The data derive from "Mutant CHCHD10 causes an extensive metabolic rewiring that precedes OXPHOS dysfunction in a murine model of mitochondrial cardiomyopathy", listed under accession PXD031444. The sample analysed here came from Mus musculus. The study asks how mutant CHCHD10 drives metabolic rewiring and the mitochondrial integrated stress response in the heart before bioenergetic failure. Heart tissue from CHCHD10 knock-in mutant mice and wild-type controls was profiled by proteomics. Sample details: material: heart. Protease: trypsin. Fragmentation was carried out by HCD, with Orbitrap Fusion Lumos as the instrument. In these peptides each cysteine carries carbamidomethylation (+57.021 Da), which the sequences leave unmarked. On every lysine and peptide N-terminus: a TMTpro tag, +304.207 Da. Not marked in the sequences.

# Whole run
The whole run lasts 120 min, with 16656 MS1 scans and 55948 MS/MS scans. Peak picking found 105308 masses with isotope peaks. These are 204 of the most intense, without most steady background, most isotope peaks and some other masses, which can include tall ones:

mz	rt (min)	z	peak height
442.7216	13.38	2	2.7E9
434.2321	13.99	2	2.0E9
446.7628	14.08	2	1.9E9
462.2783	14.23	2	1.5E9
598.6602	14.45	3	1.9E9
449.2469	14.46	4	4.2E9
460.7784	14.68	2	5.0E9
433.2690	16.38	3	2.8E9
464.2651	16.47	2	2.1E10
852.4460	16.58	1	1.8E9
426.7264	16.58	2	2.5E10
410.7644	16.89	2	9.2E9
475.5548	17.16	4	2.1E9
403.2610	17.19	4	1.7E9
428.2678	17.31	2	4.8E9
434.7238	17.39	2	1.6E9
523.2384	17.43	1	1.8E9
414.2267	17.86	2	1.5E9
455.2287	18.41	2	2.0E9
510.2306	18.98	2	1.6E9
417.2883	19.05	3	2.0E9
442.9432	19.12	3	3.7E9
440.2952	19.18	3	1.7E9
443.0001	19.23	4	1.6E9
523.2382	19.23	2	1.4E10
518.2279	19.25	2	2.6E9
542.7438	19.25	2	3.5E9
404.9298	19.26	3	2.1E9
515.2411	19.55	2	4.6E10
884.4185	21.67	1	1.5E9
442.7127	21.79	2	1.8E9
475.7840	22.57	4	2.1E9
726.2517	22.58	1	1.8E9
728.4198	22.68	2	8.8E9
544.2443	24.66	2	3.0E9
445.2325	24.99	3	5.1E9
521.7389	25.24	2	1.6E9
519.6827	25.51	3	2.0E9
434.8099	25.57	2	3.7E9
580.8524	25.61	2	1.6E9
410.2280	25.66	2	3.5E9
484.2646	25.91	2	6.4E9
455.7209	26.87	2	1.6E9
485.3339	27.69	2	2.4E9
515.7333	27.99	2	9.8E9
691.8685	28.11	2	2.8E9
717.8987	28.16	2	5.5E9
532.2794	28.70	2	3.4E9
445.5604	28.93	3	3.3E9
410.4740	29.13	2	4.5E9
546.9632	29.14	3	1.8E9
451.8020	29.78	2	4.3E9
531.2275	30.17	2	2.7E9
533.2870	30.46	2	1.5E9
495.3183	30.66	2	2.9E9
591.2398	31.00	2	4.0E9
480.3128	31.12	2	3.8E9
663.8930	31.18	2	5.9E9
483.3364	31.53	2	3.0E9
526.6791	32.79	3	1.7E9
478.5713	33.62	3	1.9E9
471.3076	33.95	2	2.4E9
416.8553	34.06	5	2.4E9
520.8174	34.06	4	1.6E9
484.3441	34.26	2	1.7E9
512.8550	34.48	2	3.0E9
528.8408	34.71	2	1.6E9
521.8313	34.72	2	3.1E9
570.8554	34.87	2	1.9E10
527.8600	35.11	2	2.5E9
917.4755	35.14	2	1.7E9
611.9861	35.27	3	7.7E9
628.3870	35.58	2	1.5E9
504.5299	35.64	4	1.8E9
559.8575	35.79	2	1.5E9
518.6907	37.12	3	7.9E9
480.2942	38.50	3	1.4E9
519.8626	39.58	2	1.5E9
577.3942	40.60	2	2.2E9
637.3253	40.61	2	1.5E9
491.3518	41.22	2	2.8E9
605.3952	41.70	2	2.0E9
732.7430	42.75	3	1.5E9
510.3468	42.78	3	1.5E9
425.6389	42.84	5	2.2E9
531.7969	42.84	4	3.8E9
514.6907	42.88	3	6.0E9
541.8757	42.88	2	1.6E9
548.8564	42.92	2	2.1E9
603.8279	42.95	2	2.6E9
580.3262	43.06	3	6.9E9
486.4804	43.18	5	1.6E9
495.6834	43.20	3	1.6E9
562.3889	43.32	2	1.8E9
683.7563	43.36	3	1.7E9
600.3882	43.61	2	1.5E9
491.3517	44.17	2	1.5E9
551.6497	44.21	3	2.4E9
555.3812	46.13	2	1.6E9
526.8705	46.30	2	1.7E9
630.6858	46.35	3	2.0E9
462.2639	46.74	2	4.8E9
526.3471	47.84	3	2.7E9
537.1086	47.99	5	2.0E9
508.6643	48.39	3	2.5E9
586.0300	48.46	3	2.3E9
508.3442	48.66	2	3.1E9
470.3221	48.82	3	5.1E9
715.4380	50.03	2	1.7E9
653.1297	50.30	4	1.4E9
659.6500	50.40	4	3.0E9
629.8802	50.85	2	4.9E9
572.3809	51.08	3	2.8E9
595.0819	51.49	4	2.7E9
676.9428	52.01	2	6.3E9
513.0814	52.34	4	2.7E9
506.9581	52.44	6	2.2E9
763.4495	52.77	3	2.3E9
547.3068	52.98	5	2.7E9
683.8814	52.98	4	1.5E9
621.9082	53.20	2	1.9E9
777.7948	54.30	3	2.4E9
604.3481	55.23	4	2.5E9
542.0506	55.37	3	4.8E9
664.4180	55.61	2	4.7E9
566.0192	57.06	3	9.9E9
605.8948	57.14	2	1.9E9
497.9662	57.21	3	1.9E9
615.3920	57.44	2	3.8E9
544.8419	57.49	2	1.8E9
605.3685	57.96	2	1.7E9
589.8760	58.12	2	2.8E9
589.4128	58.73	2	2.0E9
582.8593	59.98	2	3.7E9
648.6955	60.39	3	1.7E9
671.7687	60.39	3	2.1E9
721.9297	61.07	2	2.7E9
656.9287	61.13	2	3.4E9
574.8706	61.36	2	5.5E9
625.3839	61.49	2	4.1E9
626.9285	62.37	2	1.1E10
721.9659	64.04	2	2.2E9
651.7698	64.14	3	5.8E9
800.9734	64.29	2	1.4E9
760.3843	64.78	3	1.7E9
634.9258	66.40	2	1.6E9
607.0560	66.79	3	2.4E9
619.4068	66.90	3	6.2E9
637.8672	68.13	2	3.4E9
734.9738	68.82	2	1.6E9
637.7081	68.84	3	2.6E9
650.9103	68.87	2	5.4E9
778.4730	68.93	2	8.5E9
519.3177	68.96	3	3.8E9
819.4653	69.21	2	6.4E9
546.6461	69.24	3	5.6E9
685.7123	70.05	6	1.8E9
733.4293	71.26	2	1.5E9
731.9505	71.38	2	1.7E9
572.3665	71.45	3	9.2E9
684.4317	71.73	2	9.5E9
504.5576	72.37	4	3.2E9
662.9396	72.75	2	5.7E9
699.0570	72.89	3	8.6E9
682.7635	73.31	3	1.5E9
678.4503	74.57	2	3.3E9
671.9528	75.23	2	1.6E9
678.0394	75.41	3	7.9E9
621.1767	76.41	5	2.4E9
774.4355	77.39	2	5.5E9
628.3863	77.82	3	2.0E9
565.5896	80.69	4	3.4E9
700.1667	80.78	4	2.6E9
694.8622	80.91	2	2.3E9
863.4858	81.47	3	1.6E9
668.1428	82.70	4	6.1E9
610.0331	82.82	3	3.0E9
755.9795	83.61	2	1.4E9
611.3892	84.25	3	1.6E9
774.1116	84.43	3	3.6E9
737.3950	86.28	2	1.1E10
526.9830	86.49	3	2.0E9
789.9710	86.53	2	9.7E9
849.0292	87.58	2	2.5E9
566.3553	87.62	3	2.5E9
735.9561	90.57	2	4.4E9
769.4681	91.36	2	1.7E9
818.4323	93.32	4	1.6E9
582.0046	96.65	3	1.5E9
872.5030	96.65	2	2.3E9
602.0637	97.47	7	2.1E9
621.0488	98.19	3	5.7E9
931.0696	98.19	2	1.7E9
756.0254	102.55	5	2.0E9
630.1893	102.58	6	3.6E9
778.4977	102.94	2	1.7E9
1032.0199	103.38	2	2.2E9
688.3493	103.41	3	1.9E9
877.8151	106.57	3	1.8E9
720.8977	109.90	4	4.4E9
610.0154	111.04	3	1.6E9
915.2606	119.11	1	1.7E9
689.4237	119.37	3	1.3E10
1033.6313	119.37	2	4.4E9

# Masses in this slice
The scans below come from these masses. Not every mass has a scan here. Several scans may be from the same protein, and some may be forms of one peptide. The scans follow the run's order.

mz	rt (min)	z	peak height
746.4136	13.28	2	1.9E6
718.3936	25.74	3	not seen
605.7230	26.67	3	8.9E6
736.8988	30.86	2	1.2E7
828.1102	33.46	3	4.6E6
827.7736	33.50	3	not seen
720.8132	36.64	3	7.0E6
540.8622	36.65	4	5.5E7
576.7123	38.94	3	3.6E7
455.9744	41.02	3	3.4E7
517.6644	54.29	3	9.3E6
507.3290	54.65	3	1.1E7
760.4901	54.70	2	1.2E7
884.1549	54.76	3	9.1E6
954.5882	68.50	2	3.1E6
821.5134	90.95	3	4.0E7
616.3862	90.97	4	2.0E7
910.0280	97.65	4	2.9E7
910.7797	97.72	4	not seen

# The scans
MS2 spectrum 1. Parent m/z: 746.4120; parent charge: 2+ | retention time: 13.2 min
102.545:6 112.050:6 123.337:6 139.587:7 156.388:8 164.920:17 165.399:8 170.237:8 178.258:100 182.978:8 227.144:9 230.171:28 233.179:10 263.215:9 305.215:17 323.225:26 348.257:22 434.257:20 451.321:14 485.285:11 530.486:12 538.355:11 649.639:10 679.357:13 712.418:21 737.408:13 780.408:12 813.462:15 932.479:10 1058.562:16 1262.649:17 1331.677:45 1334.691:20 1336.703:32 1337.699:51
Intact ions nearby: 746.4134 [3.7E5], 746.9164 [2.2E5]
Peak annotations:
y1 +K	451.321
y2 +S	538.355
y4 +SS	712.418
y5 +T	813.462
y8 +SSA	1058.562
b1 +E	434.257
b4 +SSA	679.357
b5 +T	780.408
parent-H2O^2	737.408
cleaved tag	305.215
Best hit: ESSATSSSK
Confidence: very strong

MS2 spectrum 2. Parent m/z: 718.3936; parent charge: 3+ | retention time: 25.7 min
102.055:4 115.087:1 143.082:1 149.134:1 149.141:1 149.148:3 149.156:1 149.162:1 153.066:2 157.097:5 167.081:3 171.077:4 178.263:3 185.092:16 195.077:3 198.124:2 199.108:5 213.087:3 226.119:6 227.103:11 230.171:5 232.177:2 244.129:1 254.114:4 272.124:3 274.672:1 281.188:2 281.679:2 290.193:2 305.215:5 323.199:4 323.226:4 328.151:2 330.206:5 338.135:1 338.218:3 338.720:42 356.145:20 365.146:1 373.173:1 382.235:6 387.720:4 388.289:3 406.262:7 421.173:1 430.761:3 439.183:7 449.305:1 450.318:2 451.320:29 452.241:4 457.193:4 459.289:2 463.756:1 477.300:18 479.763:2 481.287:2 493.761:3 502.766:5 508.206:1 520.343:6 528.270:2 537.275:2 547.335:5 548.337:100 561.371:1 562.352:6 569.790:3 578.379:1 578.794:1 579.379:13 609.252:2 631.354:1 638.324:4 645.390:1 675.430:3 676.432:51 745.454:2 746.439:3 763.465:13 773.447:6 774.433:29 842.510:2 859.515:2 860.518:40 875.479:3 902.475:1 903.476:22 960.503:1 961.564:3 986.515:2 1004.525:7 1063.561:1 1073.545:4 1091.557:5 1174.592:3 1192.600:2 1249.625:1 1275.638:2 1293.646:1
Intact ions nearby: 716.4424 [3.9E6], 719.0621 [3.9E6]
Peak annotations:
y1 +K	451.320
y2 +Q	579.379
y2^2	290.193
y3 +P	676.432
y3^2	338.720
y4 +S	763.465
y4^2	382.235
y5 +P	860.518
y5^2	430.761
y6 +T	961.564
y6^2	481.287
b1 +T	406.262
b2 +A	477.300
b3 +A	548.337
b4 +P	645.390
b5 +E	774.433
b6 +E	903.476
b7 +T	1004.525
b8 +S	1091.557
b9 +T	1192.600
b10 +T	1293.646
y2-H2O	561.371
y2-NH3	562.352
y2-NH3^2	281.679
y3-NH3^2	330.206
y4-H2O	745.454
y4-NH3	746.439
y5-H2O	842.510
b2-H2O	459.289
b7-H2O	986.515
b8-H2O	1073.545
b9-H2O	1174.592
b10-H2O	1275.638
a2	449.305
a3	520.343
a6	875.479
a8	1063.561
int(AA-CO)	115.087
int(AA)	143.082
int(PS-CO)	157.097
int(PS-H2O)	167.081
int(PS)	185.092
int(PQ-CO)	198.124
int(TP)	199.108
int(PQ)	226.119
int(PE)	227.103
int(PEE-H2O)	338.135
int(PEE)	356.145
int(PEET)	457.193
E immonium	102.055
cleaved tag	305.215
Best hit: TAAPEETSTTPSPQK
Confidence: very strong

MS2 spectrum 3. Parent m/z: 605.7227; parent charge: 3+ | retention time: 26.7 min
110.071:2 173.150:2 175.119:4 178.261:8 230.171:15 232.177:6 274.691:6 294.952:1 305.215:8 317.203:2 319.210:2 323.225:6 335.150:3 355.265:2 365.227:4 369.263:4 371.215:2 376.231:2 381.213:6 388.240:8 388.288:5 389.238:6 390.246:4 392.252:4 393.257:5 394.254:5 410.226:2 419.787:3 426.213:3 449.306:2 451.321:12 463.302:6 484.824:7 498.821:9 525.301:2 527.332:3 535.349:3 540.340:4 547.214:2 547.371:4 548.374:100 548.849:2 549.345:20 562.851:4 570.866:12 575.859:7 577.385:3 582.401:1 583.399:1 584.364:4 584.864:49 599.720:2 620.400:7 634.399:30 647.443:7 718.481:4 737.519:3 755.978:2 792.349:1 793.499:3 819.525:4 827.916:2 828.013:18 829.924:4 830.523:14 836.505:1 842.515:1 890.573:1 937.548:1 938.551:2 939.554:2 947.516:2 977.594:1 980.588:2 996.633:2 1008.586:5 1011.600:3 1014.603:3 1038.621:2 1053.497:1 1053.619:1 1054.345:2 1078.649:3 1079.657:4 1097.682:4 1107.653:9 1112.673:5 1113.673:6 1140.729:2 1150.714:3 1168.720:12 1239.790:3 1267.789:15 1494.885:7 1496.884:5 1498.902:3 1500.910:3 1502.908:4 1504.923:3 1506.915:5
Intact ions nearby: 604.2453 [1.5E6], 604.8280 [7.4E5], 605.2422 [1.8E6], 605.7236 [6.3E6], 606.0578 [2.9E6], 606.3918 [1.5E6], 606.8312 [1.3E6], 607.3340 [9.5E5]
Peak annotations:
y1 +K	451.321
y2 +P	548.374
y2^2	274.691
y3 +V	647.443
y4 +A	718.481
y5 +T	819.525
y6 +A	890.573
y7 +S	977.594
y8 +T	1078.649
b1 +K	737.519
b1^2	369.263
b2^2 +T	419.787
b3^2 +S	463.302
b4 +A	996.633
b4^2	498.821
b5 +T	1097.682
b5^2	549.345
b6 +A	1168.720
b6^2	584.864
b7 +V	1267.789
b7^2	634.399
b5-H2O^2	540.340
b6-H2O	1150.714
b6-H2O^2	575.859
a6	1140.729
a7	1239.790
parent-H2O^3	599.720
cleaved tag	305.215
y8 M+1	1079.657
Best hit: KTSATAVPK
Confidence: very strong

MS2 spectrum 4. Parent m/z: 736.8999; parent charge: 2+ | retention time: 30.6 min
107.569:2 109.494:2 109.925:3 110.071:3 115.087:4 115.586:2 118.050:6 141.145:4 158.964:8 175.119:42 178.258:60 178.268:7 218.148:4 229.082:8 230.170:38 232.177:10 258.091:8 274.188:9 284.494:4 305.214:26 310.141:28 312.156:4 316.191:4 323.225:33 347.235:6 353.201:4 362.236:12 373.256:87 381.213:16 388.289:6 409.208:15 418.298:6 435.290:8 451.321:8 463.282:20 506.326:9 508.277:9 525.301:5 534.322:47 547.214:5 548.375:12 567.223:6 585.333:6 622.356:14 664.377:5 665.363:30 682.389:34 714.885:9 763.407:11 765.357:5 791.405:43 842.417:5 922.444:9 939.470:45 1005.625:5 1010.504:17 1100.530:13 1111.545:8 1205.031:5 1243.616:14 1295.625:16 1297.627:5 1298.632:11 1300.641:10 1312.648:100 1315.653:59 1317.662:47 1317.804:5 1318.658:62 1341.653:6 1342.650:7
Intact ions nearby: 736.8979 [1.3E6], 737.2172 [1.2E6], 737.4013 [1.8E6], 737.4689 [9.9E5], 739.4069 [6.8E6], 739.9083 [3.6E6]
Peak annotations:
y1 +R	175.119
y2 +V	274.188
y3 +V	373.256
y5 +PD	585.333
y6 +P	682.389
y7 +C	842.417
y8 +P	939.470
y9 +A	1010.504
y10 +T	1111.545
b1 +G	362.236
b2 +T	463.282
b3 +A	534.322
b5 +PC	791.405
b8 +PPD	1100.530
y6-H2O	664.377
y6-NH3	665.363
y8-NH3	922.444
a2	435.290
a3	506.326
a5	763.407
int(PPD)	310.141
int(PDV)	312.156
int(PPDV)	409.208
int(PPDVV)	508.277
int(PCPPD)	567.223
cleaved tag	305.214
Best hit: GTAPCPPDVVR
Confidence: very strong

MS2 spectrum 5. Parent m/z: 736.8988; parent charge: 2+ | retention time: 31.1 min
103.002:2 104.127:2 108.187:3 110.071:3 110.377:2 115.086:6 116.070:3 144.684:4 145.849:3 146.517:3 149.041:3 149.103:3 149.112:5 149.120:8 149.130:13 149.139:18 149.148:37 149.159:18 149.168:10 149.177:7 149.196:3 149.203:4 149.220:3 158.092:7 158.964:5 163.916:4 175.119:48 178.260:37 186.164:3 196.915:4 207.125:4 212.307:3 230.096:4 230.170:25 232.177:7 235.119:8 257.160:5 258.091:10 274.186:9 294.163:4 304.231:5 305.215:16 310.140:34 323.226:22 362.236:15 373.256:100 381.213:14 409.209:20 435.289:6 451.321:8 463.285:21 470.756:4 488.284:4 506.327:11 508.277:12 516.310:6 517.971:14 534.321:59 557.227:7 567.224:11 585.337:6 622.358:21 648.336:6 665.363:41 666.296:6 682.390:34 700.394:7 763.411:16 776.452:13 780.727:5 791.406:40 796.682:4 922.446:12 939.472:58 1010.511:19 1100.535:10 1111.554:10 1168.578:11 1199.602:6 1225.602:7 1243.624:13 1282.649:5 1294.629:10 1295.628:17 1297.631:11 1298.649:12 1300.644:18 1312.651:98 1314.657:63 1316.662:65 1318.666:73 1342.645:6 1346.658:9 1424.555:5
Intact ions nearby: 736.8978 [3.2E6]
The same precursor as scan 4. Shared peaks include scan 4's y1, y2, y3, y5, y6, y8, y9 and y10.
Peak annotations:
y1 +R	175.119
y2 +V	274.186
y3 +V	373.256
y4 +D	488.284
y5 +P	585.337
y6 +P	682.390
y8 +PC	939.472
y9 +A	1010.511
y10 +T	1111.554
b1 +G	362.236
b2 +T	463.285
b3 +A	534.321
b5 +PC	791.406
b8 +PPD	1100.535
b9 +V	1199.602
y1-NH3	158.092
y2-NH3	257.160
y6-NH3	665.363
y8-NH3	922.446
b3-H2O	516.310
a2	435.289
a3	506.327
a5	763.411
int(PPD)	310.140
int(PPDV)	409.209
int(PPDVV)	508.277
int(PCPPD)	567.224
int(PCPPDV)	666.296
cleaved tag	305.215
Best hit: GTAPCPPDVVR
Confidence: very strong

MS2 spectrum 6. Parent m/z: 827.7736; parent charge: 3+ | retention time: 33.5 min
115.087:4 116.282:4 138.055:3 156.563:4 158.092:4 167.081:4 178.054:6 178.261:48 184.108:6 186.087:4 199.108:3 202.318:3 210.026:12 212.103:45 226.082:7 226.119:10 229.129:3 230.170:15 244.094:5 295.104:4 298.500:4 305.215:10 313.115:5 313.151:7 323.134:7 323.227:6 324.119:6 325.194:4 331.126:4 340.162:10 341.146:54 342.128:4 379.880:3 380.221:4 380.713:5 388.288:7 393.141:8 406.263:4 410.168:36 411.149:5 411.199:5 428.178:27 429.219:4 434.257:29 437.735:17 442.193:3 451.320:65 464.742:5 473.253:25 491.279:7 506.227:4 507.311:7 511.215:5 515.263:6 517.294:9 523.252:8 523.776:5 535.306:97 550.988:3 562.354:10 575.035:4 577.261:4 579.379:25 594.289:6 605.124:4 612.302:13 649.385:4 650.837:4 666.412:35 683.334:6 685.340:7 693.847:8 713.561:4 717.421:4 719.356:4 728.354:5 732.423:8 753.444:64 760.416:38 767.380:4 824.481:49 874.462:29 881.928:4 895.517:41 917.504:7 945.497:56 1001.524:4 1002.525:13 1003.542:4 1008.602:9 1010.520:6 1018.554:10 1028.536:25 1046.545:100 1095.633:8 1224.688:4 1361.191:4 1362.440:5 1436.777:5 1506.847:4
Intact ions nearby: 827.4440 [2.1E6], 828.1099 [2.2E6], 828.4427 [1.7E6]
Peak annotations:
y1 +K	451.320
y2 +Q	579.379
y3 +S	666.412
y4 +S	753.444
y5 +A	824.481
y6 +A	895.517
y7 +L	1008.602
y8 +S	1095.633
b1 +E	434.257
b2 +T	535.306
b4 +PQ	760.416
b5 +N	874.462
b6 +A	945.497
b7 +T	1046.545
y2-NH3	562.354
y3-NH3	649.385
y3-NH3^2	325.194
b2-H2O	517.294
b7-H2O	1028.536
a1	406.263
a2	507.311
a4	732.423
a6	917.504
a7	1018.554
int(NA-CO)	158.092
int(PN-CO)	184.108
int(NA)	186.087
int(TP)	199.108
int(PN)	212.103
int(NE-H2O)	226.082
int(PQ)	226.119
int(NE)	244.094
int(NES-H2O)	313.115
int(TPN)	313.151
int(PNE-H2O)	323.134
int(NES)	331.126
int(PQN)	340.162
int(PNE)	341.146
int(PQNA)	411.199
int(PNES)	428.178
int(TPNE)	442.193
int(PNESLA)	612.302
cleaved tag	305.215
Best hit: ETPQNATPNESLAASSQK
Confidence: very strong

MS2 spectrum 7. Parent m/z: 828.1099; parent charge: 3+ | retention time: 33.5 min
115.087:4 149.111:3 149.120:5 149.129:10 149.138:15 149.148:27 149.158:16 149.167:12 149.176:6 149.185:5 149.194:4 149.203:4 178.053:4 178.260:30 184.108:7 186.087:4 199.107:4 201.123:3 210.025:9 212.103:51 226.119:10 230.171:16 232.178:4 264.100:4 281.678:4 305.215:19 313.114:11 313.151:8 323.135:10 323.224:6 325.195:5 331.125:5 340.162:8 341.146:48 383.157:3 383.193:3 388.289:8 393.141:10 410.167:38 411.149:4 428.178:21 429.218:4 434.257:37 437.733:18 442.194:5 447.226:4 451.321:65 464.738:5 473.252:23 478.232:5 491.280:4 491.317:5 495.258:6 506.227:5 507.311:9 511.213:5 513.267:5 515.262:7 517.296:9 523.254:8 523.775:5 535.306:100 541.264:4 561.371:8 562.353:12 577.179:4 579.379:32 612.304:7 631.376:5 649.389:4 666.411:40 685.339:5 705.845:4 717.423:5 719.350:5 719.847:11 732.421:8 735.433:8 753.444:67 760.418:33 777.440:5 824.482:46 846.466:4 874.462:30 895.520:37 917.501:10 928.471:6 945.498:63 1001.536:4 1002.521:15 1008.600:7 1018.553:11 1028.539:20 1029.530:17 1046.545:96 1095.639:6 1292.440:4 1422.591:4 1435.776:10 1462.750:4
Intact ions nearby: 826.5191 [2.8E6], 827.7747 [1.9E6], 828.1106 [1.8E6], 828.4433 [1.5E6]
Peak annotations:
y1 +K	451.321
y2 +Q	579.379
y3 +S	666.411
y4 +S	753.444
y5 +A	824.482
y6 +A	895.520
y7 +L	1008.600
y8 +S	1095.639
y11 +PNE	1435.776
b1 +E	434.257
b2 +T	535.306
b4 +PQ	760.418
b5 +N	874.462
b6 +A	945.498
b7 +T	1046.545
y2-H2O	561.371
y2-NH3	562.353
y2-NH3^2	281.678
y3-NH3	649.389
y3-NH3^2	325.195
y4-H2O	735.433
b2-H2O	517.296
b6-NH3	928.471
b7-H2O	1028.539
a2	507.311
a4	732.421
a5	846.466
a6	917.501
a7	1018.553
int(PN-CO)	184.108
int(NA)	186.087
int(TP)	199.107
int(SL)	201.123
int(PN)	212.103
int(PQ)	226.119
int(NES-H2O)	313.114
int(TPN)	313.151
int(PNE-H2O)	323.135
int(NES)	331.125
int(PQN)	340.162
int(PNE)	341.146
int(PNES)	428.178
int(TPNE)	442.194
int(PNESL)	541.264
int(PNESLA)	612.304
cleaved tag	305.215
Best hit: ETPQNATPNESLAASSQK isolated at M+1
Confidence: very strong

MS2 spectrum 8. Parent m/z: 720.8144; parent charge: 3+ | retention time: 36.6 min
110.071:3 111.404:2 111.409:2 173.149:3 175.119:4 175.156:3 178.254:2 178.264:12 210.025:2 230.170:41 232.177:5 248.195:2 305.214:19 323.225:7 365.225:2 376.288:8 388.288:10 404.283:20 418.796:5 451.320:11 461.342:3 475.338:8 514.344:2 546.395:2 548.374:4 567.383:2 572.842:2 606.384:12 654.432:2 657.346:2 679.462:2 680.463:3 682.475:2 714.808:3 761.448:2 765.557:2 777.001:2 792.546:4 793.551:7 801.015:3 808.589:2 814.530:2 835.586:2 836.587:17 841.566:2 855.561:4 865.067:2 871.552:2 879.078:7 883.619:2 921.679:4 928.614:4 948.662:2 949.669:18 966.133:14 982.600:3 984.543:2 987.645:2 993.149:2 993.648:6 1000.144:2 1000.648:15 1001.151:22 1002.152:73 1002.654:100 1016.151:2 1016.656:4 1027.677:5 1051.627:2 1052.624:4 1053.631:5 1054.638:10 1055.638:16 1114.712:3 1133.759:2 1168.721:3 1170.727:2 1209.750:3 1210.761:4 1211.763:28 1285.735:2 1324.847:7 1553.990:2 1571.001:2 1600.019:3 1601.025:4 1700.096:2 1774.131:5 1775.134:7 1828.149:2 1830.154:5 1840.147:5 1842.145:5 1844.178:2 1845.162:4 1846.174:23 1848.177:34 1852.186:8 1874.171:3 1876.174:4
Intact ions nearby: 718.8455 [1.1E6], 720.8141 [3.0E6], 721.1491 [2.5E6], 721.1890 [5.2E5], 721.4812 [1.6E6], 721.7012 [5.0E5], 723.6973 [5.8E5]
Peak annotations:
y1 +K	451.320
y2 +K	883.619
y4 +GS	1027.677
y4^2	514.344
y5 +S	1114.712
y6 +P	1211.763
y6^2	606.384
y7 +L	1324.847
y8^2 +K	879.078
b1 +V	404.283
b2 +K	836.587
b2^2	418.796
b3 +L	949.669
b3^2	475.338
b5 +PS	1133.759
b5^2	567.383
b8^2 +GSK	855.561
a1	376.288
a2	808.589
a3	921.679
parent-H2O^3	714.808
int(PSGSK)	761.448
cleaved tag	305.214
Best hit: VKLPSGSKK
Confidence: very strong

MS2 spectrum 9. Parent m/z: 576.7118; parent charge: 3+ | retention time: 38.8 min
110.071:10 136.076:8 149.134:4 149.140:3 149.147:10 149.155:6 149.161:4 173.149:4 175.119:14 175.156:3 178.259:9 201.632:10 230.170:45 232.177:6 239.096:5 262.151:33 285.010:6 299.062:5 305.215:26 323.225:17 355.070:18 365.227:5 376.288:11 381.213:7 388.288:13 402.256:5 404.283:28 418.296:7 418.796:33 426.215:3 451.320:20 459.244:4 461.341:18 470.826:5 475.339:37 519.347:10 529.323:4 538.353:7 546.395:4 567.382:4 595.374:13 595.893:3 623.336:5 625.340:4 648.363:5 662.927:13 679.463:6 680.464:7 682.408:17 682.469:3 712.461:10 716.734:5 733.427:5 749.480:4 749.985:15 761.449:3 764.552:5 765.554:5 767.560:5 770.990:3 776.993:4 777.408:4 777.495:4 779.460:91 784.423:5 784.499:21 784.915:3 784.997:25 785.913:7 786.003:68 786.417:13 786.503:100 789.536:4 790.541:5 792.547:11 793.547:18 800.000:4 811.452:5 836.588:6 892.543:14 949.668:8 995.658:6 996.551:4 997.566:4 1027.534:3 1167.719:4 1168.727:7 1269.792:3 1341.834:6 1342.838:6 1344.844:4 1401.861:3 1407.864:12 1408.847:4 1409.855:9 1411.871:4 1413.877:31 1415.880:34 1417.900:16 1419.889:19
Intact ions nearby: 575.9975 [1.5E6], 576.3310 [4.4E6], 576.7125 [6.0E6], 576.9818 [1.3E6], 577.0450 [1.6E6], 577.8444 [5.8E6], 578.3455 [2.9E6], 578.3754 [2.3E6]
Compared with scan 8, this peptide measures about 432.31 Da lighter. Shared peaks include scan 8's b1, b2, b2^2, b3, b3^2, b5^2 and y1. Moved by the same mass, divided by the ion's charge: that scan's y4 to 595.374 (y3 here), y5 to 682.408 (y4 here), y6 to 779.460 (y5 here), y7 to 892.543 (y6 here), y8^2 to 662.927 (y7^2 here).
Peak annotations:
y1 +K	451.320
y2 +S	538.353
y3 +G	595.374
y4 +S	682.408
y5 +P	779.460
y6 +L	892.543
y7^2 +K	662.927
b1 +V	404.283
b2 +K	836.588
b2^2	418.796
b3 +L	949.668
b3^2	475.339
b5^2 +PS	567.382
b6^2 +G	595.893
y5-H2O	761.449
a1	376.288
cleaved tag	305.215
Best hit: VKLPSGSK
Confidence: very strong

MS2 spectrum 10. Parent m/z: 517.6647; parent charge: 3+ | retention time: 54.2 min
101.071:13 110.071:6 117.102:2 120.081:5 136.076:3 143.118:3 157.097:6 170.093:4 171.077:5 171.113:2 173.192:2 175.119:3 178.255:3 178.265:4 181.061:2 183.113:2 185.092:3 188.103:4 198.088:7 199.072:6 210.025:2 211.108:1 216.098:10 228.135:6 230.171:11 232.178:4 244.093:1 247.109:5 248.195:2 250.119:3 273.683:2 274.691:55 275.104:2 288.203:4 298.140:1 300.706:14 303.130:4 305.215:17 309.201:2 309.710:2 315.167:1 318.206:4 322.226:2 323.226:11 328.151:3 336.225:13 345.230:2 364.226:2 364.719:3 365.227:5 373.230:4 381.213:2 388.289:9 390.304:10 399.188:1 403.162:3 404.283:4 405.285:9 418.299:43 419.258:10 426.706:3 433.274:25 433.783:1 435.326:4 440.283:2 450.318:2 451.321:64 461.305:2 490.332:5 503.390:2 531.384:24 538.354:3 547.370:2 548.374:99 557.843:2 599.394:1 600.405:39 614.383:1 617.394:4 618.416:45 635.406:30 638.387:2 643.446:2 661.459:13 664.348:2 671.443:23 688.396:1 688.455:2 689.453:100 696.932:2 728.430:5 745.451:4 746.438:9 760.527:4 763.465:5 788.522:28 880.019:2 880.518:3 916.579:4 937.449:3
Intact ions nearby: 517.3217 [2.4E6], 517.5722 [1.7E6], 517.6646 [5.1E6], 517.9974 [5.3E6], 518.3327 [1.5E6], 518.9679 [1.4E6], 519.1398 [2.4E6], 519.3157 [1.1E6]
Peak annotations:
y1 +K	451.321
y2 +P	548.374
y2^2	274.691
y3 +S	635.406
y3^2	318.206
y4 +Q	763.465
b1 +L	418.299
b2 +I	531.384
b3 +S	618.416
b4 +A	689.453
b5 +V	788.522
b6 +Q	916.579
y3-H2O	617.394
y3-H2O^2	309.201
y4-H2O	745.451
y4-NH3	746.438
y4-H2O^2	373.230
b3-H2O	600.405
b4-H2O	671.443
a1	390.304
a2	503.390
a4	661.459
a5	760.527
int(AV-CO)	143.118
int(SP-CO)	157.097
int(AV)	171.113
int(SP)	185.092
int(QS-CO)	188.103
int(QS-H2O)	198.088
int(QS)	216.098
int(VQ)	228.135
int(VQS)	315.167
Q immonium	101.071
cleaved tag	305.215
Best hit: LISAVQSPK
Confidence: very strong

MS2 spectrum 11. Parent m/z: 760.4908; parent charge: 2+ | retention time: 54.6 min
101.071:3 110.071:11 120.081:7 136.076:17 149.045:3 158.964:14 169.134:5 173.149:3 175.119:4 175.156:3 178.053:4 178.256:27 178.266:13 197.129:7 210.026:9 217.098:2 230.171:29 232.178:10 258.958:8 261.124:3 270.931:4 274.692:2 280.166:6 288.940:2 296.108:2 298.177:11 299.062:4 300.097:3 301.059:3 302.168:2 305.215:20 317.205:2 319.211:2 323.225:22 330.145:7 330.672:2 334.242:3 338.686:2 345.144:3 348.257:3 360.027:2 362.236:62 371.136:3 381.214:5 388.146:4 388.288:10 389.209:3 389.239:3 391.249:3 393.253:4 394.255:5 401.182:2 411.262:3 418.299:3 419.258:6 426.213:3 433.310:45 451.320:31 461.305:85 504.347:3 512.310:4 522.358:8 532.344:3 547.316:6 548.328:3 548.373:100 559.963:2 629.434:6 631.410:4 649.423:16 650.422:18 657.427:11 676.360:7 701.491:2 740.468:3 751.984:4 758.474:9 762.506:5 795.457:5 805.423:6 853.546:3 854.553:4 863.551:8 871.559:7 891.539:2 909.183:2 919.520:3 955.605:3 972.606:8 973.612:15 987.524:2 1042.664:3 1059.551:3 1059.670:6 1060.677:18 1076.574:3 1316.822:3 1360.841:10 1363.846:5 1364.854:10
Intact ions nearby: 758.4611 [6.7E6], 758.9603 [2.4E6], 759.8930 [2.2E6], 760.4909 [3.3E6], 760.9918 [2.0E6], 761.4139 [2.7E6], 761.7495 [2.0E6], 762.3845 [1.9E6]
Peak annotations:
y1 +K	451.320
y2 +P	548.373
y3 +T	649.423
y4 +L	762.506
y5 +T	863.551
y7 +PV	1059.670
b1 +G	362.236
b2 +V	461.305
b4 +PV	657.427
b5 +T	758.474
b6 +L	871.559
b7 +T	972.606
y3-H2O	631.410
b5-H2O	740.468
b6-H2O	853.546
a1	334.242
a2	433.310
a4	629.434
parent-NH3^2	751.984
int(VP-CO)	169.134
int(VP)	197.129
int(PVT-H2O)	280.166
int(PVT)	298.177
int(PVTL)	411.262
int(PVTLT)	512.310
cleaved tag	305.215
Best hit: GVPVTLTPK
Confidence: very strong

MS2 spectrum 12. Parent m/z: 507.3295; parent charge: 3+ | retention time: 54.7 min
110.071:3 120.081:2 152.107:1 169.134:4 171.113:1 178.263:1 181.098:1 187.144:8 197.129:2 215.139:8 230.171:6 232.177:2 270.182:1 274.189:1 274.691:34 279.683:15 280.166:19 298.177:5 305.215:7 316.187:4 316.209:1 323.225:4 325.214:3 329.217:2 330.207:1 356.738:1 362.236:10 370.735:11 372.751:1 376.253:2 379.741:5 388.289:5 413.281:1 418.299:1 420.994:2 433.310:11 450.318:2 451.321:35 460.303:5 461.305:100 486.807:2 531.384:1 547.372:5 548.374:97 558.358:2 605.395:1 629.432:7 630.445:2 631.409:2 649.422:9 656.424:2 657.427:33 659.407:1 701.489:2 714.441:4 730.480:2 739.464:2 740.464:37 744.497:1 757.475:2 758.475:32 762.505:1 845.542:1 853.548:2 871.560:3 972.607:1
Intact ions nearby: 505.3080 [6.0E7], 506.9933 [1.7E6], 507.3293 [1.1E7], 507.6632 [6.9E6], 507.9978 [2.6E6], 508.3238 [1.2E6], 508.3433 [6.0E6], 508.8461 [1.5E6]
Same neutral mass as scan 11, in a different charge state and at about the same time. Recurring here: scan 11's b4, b5, b6, b7, y1, y2, y3 and y4.
Peak annotations:
y1 +K	451.321
y2 +P	548.374
y2^2	274.691
y3 +T	649.422
y3^2	325.214
y4 +L	762.505
b1 +G	362.236
b2 +V	461.305
b3 +P	558.358
b4 +V	657.427
b5 +T	758.475
b6 +L	871.560
b7 +T	972.607
y3-H2O	631.409
y3-H2O^2	316.209
y4-H2O	744.497
y4-H2O^2	372.751
y5-H2O	845.542
b5-H2O	740.464
b6-H2O	853.548
a2	433.310
a4	629.432
a5	730.480
int(VP-CO)	169.134
int(TL-CO)	187.144
int(VP)	197.129
int(TL)	215.139
int(PVT-H2O)	280.166
int(PVT)	298.177
int(TLT)	316.187
cleaved tag	305.215
Best hit: GVPVTLTPK
Confidence: very strong

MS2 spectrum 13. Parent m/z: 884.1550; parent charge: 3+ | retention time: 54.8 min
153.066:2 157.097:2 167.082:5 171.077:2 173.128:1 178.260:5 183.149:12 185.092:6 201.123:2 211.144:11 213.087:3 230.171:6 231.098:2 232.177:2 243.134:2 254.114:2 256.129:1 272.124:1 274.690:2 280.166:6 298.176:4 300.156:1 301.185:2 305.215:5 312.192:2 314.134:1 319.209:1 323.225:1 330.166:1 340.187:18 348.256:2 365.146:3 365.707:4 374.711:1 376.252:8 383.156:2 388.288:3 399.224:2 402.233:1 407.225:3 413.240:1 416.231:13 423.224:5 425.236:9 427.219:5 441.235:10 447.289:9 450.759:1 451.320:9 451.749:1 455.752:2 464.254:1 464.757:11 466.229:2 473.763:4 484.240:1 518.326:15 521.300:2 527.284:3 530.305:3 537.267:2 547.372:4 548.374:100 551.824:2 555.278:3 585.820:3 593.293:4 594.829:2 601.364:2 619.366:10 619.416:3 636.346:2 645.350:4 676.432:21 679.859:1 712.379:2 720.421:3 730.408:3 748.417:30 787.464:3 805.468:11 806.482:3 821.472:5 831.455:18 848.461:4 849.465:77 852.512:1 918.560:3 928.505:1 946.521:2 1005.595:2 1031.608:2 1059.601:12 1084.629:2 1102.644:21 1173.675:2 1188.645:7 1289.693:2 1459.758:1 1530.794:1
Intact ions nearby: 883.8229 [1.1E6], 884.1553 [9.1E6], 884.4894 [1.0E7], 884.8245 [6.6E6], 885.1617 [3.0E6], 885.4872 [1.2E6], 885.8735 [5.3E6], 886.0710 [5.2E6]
Peak annotations:
y1 +K	451.320
y2 +P	548.374
y2^2	274.690
y3 +A	619.416
y4 +G	676.432
y5 +E	805.468
y6 +L	918.560
y7 +S	1005.595
y8 +P	1102.644
y8^2	551.824
y9 +A	1173.675
b1 +A	376.252
b2 +A	447.289
b3 +A	518.326
b5 +TE	748.417
b6 +T	849.465
b7 +P	946.521
b8 +I	1059.601
b9 +E	1188.645
b10 +T	1289.693
y5-H2O	787.464
y8-H2O	1084.629
b4-H2O	601.364
b5-H2O	730.408
b6-H2O	831.455
b7-H2O	928.505
b12-H2O	1459.758
b13-H2O	1530.794
a1	348.256
a5	720.421
a6	821.472
a8	1031.608
int(PS-CO)	157.097
int(PS-H2O)	167.082
int(SL-CO)	173.128
int(PI-CO)	183.149
int(PS)	185.092
int(SL)	201.123
int(PI)	211.144
int(TE-H2O)	213.087
int(TE)	231.098
int(IE)	243.134
int(APS)	256.129
int(PSL-H2O)	280.166
int(PSL)	298.176
int(LEG)	300.156
int(TPI)	312.192
int(SLE)	330.166
int(PIE)	340.187
int(PSLE)	427.219
int(ETPI)	441.235
int(PSLEG)	484.240
int(PSLEGA)	555.278
cleaved tag	305.215
Best hit: AAATETPIETSTAPSLEGAPK
Confidence: very strong

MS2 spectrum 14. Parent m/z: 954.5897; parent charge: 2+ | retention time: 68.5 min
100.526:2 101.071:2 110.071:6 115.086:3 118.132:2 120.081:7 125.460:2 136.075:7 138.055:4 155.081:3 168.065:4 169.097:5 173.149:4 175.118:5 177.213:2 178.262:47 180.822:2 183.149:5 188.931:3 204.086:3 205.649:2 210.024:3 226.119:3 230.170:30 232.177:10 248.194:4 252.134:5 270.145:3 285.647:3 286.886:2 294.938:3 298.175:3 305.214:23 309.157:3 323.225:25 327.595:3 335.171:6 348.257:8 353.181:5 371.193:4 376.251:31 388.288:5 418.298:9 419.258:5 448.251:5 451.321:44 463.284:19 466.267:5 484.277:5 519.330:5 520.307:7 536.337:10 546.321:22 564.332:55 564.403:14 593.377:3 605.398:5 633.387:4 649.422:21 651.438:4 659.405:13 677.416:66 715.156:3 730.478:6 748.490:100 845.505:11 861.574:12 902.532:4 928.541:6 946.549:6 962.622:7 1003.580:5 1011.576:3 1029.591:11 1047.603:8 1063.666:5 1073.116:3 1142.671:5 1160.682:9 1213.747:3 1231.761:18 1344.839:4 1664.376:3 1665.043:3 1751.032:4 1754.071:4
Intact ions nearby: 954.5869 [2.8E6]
Peak annotations:
y1 +K	451.321
y2 +L	564.403
y3 +S	651.438
y4 +P	748.490
y5 +L	861.574
y6 +T	962.622
y7 +T	1063.666
y9 +PA	1231.761
y10 +L	1344.839
b1 +A	376.251
b2 +S	463.284
b3 +T	564.332
b4 +L	677.416
b6 +PA	845.505
b7 +T	946.549
b8 +T	1047.603
b9 +L	1160.682
y4-H2O	730.478
y9-H2O	1213.747
b3-H2O	546.321
b4-H2O	659.405
b7-H2O	928.541
b8-H2O	1029.591
b9-H2O	1142.671
a1	348.257
a3	536.337
a4	649.422
int(PA)	169.097
int(PAT-H2O)	252.134
int(PAT)	270.145
int(LPS)	298.175
int(PATT)	371.193
int(PATTL)	484.277
cleaved tag	305.214
Best hit: ASTLPATTLPSLK
Confidence: very strong

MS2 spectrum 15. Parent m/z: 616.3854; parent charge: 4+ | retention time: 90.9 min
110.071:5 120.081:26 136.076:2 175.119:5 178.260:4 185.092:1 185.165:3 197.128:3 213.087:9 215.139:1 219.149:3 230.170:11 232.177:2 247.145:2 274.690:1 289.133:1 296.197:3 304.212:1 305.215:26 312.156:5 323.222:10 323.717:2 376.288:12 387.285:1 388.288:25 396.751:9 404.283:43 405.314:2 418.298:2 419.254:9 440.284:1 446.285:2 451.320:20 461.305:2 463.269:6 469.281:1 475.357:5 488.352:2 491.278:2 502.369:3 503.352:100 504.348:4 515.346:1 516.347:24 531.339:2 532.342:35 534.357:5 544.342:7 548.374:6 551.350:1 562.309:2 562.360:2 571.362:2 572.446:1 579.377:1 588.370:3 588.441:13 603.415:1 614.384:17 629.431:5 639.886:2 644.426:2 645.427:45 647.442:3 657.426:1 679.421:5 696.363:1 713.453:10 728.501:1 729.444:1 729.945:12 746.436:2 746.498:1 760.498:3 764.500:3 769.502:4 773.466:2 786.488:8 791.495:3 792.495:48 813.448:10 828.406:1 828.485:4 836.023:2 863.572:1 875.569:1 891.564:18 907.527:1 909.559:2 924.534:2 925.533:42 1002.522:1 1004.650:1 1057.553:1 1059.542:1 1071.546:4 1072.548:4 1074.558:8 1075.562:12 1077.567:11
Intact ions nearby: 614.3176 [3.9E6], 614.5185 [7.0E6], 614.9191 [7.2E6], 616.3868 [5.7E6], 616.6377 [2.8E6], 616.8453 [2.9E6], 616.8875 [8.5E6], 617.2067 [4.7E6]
Peak annotations:
y1 +K	451.320
y2 +Y	614.384
y3 +V	713.453
y4 +D	828.485
y5 +P	925.533
y5^2	463.269
y6^2 +K	679.421
y7^2 +T	729.945
y8^2 +I	786.488
y9^2 +V	836.023
y10^2 +F	909.559
b1 +N	419.254
b2 +I	532.342
b3 +L	645.427
b4 +F	792.495
b5 +V	891.564
b6 +I	1004.650
b8^2 +TK	769.502
y5-H2O	907.527
b8-H2O^2	760.498
a2	504.348
a4	764.500
a5	863.572
int(PD-CO)	185.092
int(IT-H2O)	197.128
int(PD)	213.087
int(IT)	215.139
int(FV-CO)	219.149
int(FV)	247.145
int(PDV)	312.156
int(TK-H2O)	516.347
int(TK)	534.357
int(ITK-H2O)	629.431
int(ITK)	647.442
int(TKPD)	746.436
F immonium	120.081
Y immonium	136.076
cleaved tag	305.215
Best hit: NILFVITKPDVYK
Confidence: very strong

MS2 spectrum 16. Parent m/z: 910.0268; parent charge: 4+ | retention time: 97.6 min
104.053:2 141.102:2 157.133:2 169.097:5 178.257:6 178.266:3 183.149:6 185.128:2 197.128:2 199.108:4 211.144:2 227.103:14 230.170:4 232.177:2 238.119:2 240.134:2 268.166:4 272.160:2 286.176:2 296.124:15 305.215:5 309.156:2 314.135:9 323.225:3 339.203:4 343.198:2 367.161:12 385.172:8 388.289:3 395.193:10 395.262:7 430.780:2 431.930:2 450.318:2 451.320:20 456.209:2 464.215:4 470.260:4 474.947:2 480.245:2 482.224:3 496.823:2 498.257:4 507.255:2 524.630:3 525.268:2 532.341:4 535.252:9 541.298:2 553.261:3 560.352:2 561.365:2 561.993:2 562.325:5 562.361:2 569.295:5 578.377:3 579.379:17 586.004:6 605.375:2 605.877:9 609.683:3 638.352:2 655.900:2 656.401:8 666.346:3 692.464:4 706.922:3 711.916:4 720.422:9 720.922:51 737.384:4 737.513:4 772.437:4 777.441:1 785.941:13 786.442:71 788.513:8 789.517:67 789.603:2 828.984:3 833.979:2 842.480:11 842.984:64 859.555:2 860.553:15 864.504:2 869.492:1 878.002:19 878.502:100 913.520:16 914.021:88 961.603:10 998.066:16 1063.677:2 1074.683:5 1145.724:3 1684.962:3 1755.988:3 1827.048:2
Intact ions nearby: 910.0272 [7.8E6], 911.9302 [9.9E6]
Peak annotations:
y1 +K	451.320
y2 +Q	579.379
y3 +I	692.464
y4 +P	789.517
y4^2	395.262
y5 +A	860.553
y5^2	430.780
y6 +T	961.603
y7 +I	1074.683
y8 +A	1145.724
b1 +K	737.513
b4^2 +GPT	496.823
b5 +A	1063.677
b5^2	532.341
b6^2 +F	605.877
b7^2 +T	656.401
b8^2 +E	720.922
b9^2 +M	786.442
b10 +L	1684.962
b10^2	842.984
b11 +A	1755.988
b11^2	878.502
b12 +A	1827.048
b12^2	914.021
b14^2 +PA	998.066
y2-H2O	561.365
b8-H2O^2	711.916
b9-H2O^2	777.441
b10-H2O^2	833.979
b11-H2O^2	869.492
int(AP-CO)	141.102
int(LA-CO)	157.133
int(AP)	169.097
int(PI-CO)	183.149
int(LA)	185.128
int(PT)	199.108
int(PI)	211.144
int(PE)	227.103
int(AAP)	240.134
int(AIT-H2O)	268.166
int(SAL)	272.160
int(AIT)	286.176
int(PES-H2O)	296.124
int(PES)	314.135
int(PIQ)	339.203
int(SALA)	343.198
int(APES)	385.172
int(PAPE)	395.193
int(PAPES)	482.224
int(PESAL)	498.257
int(PAPESA)	553.261
int(PESALA)	569.295
M immonium	104.053
cleaved tag	305.215
Best hit: KGPTAFTEMLAAPAPESALAITAPIQK
Confidence: very strong

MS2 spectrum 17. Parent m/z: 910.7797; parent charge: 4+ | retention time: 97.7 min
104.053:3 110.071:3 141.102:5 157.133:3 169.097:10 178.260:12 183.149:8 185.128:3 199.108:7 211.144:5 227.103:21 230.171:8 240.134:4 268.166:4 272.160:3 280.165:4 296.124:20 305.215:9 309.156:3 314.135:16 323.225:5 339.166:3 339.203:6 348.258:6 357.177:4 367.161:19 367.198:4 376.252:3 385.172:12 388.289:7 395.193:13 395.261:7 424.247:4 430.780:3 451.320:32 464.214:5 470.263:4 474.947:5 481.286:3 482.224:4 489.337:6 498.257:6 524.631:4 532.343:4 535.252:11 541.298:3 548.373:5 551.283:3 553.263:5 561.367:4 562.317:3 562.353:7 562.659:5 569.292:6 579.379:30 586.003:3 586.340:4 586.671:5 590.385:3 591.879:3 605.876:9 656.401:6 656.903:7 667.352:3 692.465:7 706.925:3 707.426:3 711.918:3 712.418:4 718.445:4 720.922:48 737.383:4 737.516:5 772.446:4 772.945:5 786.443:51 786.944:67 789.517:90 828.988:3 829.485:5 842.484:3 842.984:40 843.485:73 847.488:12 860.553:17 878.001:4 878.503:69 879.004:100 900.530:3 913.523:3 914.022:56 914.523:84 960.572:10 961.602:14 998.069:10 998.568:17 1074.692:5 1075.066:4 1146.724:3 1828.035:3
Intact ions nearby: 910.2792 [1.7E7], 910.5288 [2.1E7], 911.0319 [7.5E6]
Peak annotations:
y1 +K	451.320
y2 +Q	579.379
y3 +I	692.465
y4 +P	789.517
y4^2	395.261
y5 +A	860.553
y5^2	430.780
y6 +T	961.602
y7 +I	1074.692
b1 +K	737.516
b5^2	532.343
b6^2 +F	605.876
b7^2 +T	656.401
b8^2 +E	720.922
b9^2 +M	786.443
b10^2 +L	842.984
b11^2 +A	878.503
b12^2 +A	914.022
b14^2 +PA	998.069
y2-H2O	561.367
y2-NH3	562.353
b8-H2O^2	711.918
int(AP-CO)	141.102
int(LA-CO)	157.133
int(AP)	169.097
int(PI-CO)	183.149
int(LA)	185.128
int(PT)	199.108
int(PI)	211.144
int(PE)	227.103
int(AAP)	240.134
int(SAL)	272.160
int(PES-H2O)	296.124
int(PES)	314.135
int(PIQ)	339.203
int(APES)	385.172
int(PAPE)	395.193
int(PAPES)	482.224
int(PESAL)	498.257
int(PAPESA)	553.263
int(PESALA)	569.292
M immonium	104.053
cleaved tag	305.215
b7^2 M+1	656.903
b8-H2O^2 M+1	712.418
b9^2 M+1	786.944
b10^2 M+1	843.485
b11^2 M+1	879.004
b12^2 M+1	914.523
b14^2 M+1	998.568
Best hit: KGPTAFTEMLAAPAPESALAITAPIQK isolated at M+3
Confidence: very strong

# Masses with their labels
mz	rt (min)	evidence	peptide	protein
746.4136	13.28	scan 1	ESSATSSSK	Naca
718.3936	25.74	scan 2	TAAPEETSTTPSPQK	Naca
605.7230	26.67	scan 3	KTSATAVPK	Naca
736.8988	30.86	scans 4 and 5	GTAPCPPDVVR	Naca
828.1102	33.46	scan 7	ETPQNATPNESLAASSQK isolated at M+1	Naca
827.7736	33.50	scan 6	ETPQNATPNESLAASSQK	Naca
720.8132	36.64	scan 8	VKLPSGSKK	Rpl8
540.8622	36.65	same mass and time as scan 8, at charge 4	VKLPSGSKK	Rpl8
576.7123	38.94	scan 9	VKLPSGSK	Rpl8
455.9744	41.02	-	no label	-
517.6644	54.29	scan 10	LISAVQSPK	Naca
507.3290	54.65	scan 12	GVPVTLTPK	Naca
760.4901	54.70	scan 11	GVPVTLTPK	Naca
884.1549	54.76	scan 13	AAATETPIETSTAPSLEGAPK	Naca
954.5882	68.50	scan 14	ASTLPATTLPSLK	Naca
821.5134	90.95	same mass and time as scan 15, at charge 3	NILFVITKPDVYK	Naca
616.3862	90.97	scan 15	NILFVITKPDVYK	Naca
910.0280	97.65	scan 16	KGPTAFTEMLAAPAPESALAITAPIQK	Naca
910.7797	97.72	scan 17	KGPTAFTEMLAAPAPESALAITAPIQK isolated at M+3	Naca

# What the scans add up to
- Scans 1, 2, 3, 4, 5, 6, 7, 10, 11, 12, 13, 14, 15, 16 and 17: 11 peptides of Nascent polypeptide-associated complex subunit alpha, muscle-specific form (Naca, P70670). These scans cover residues 194-204, 802-810, 825-833, 1023-1031, 1105-1122, 1265-1273, 1292-1306, 1681-1701, 1726-1738, 1780-1806 and 2073-2085 of its 2187 residues.
- Scans 8 and 9: 2 peptides of Large ribosomal subunit protein uL2 (Rpl8, P62918). These scans cover residues 148-156 of its 257 residues.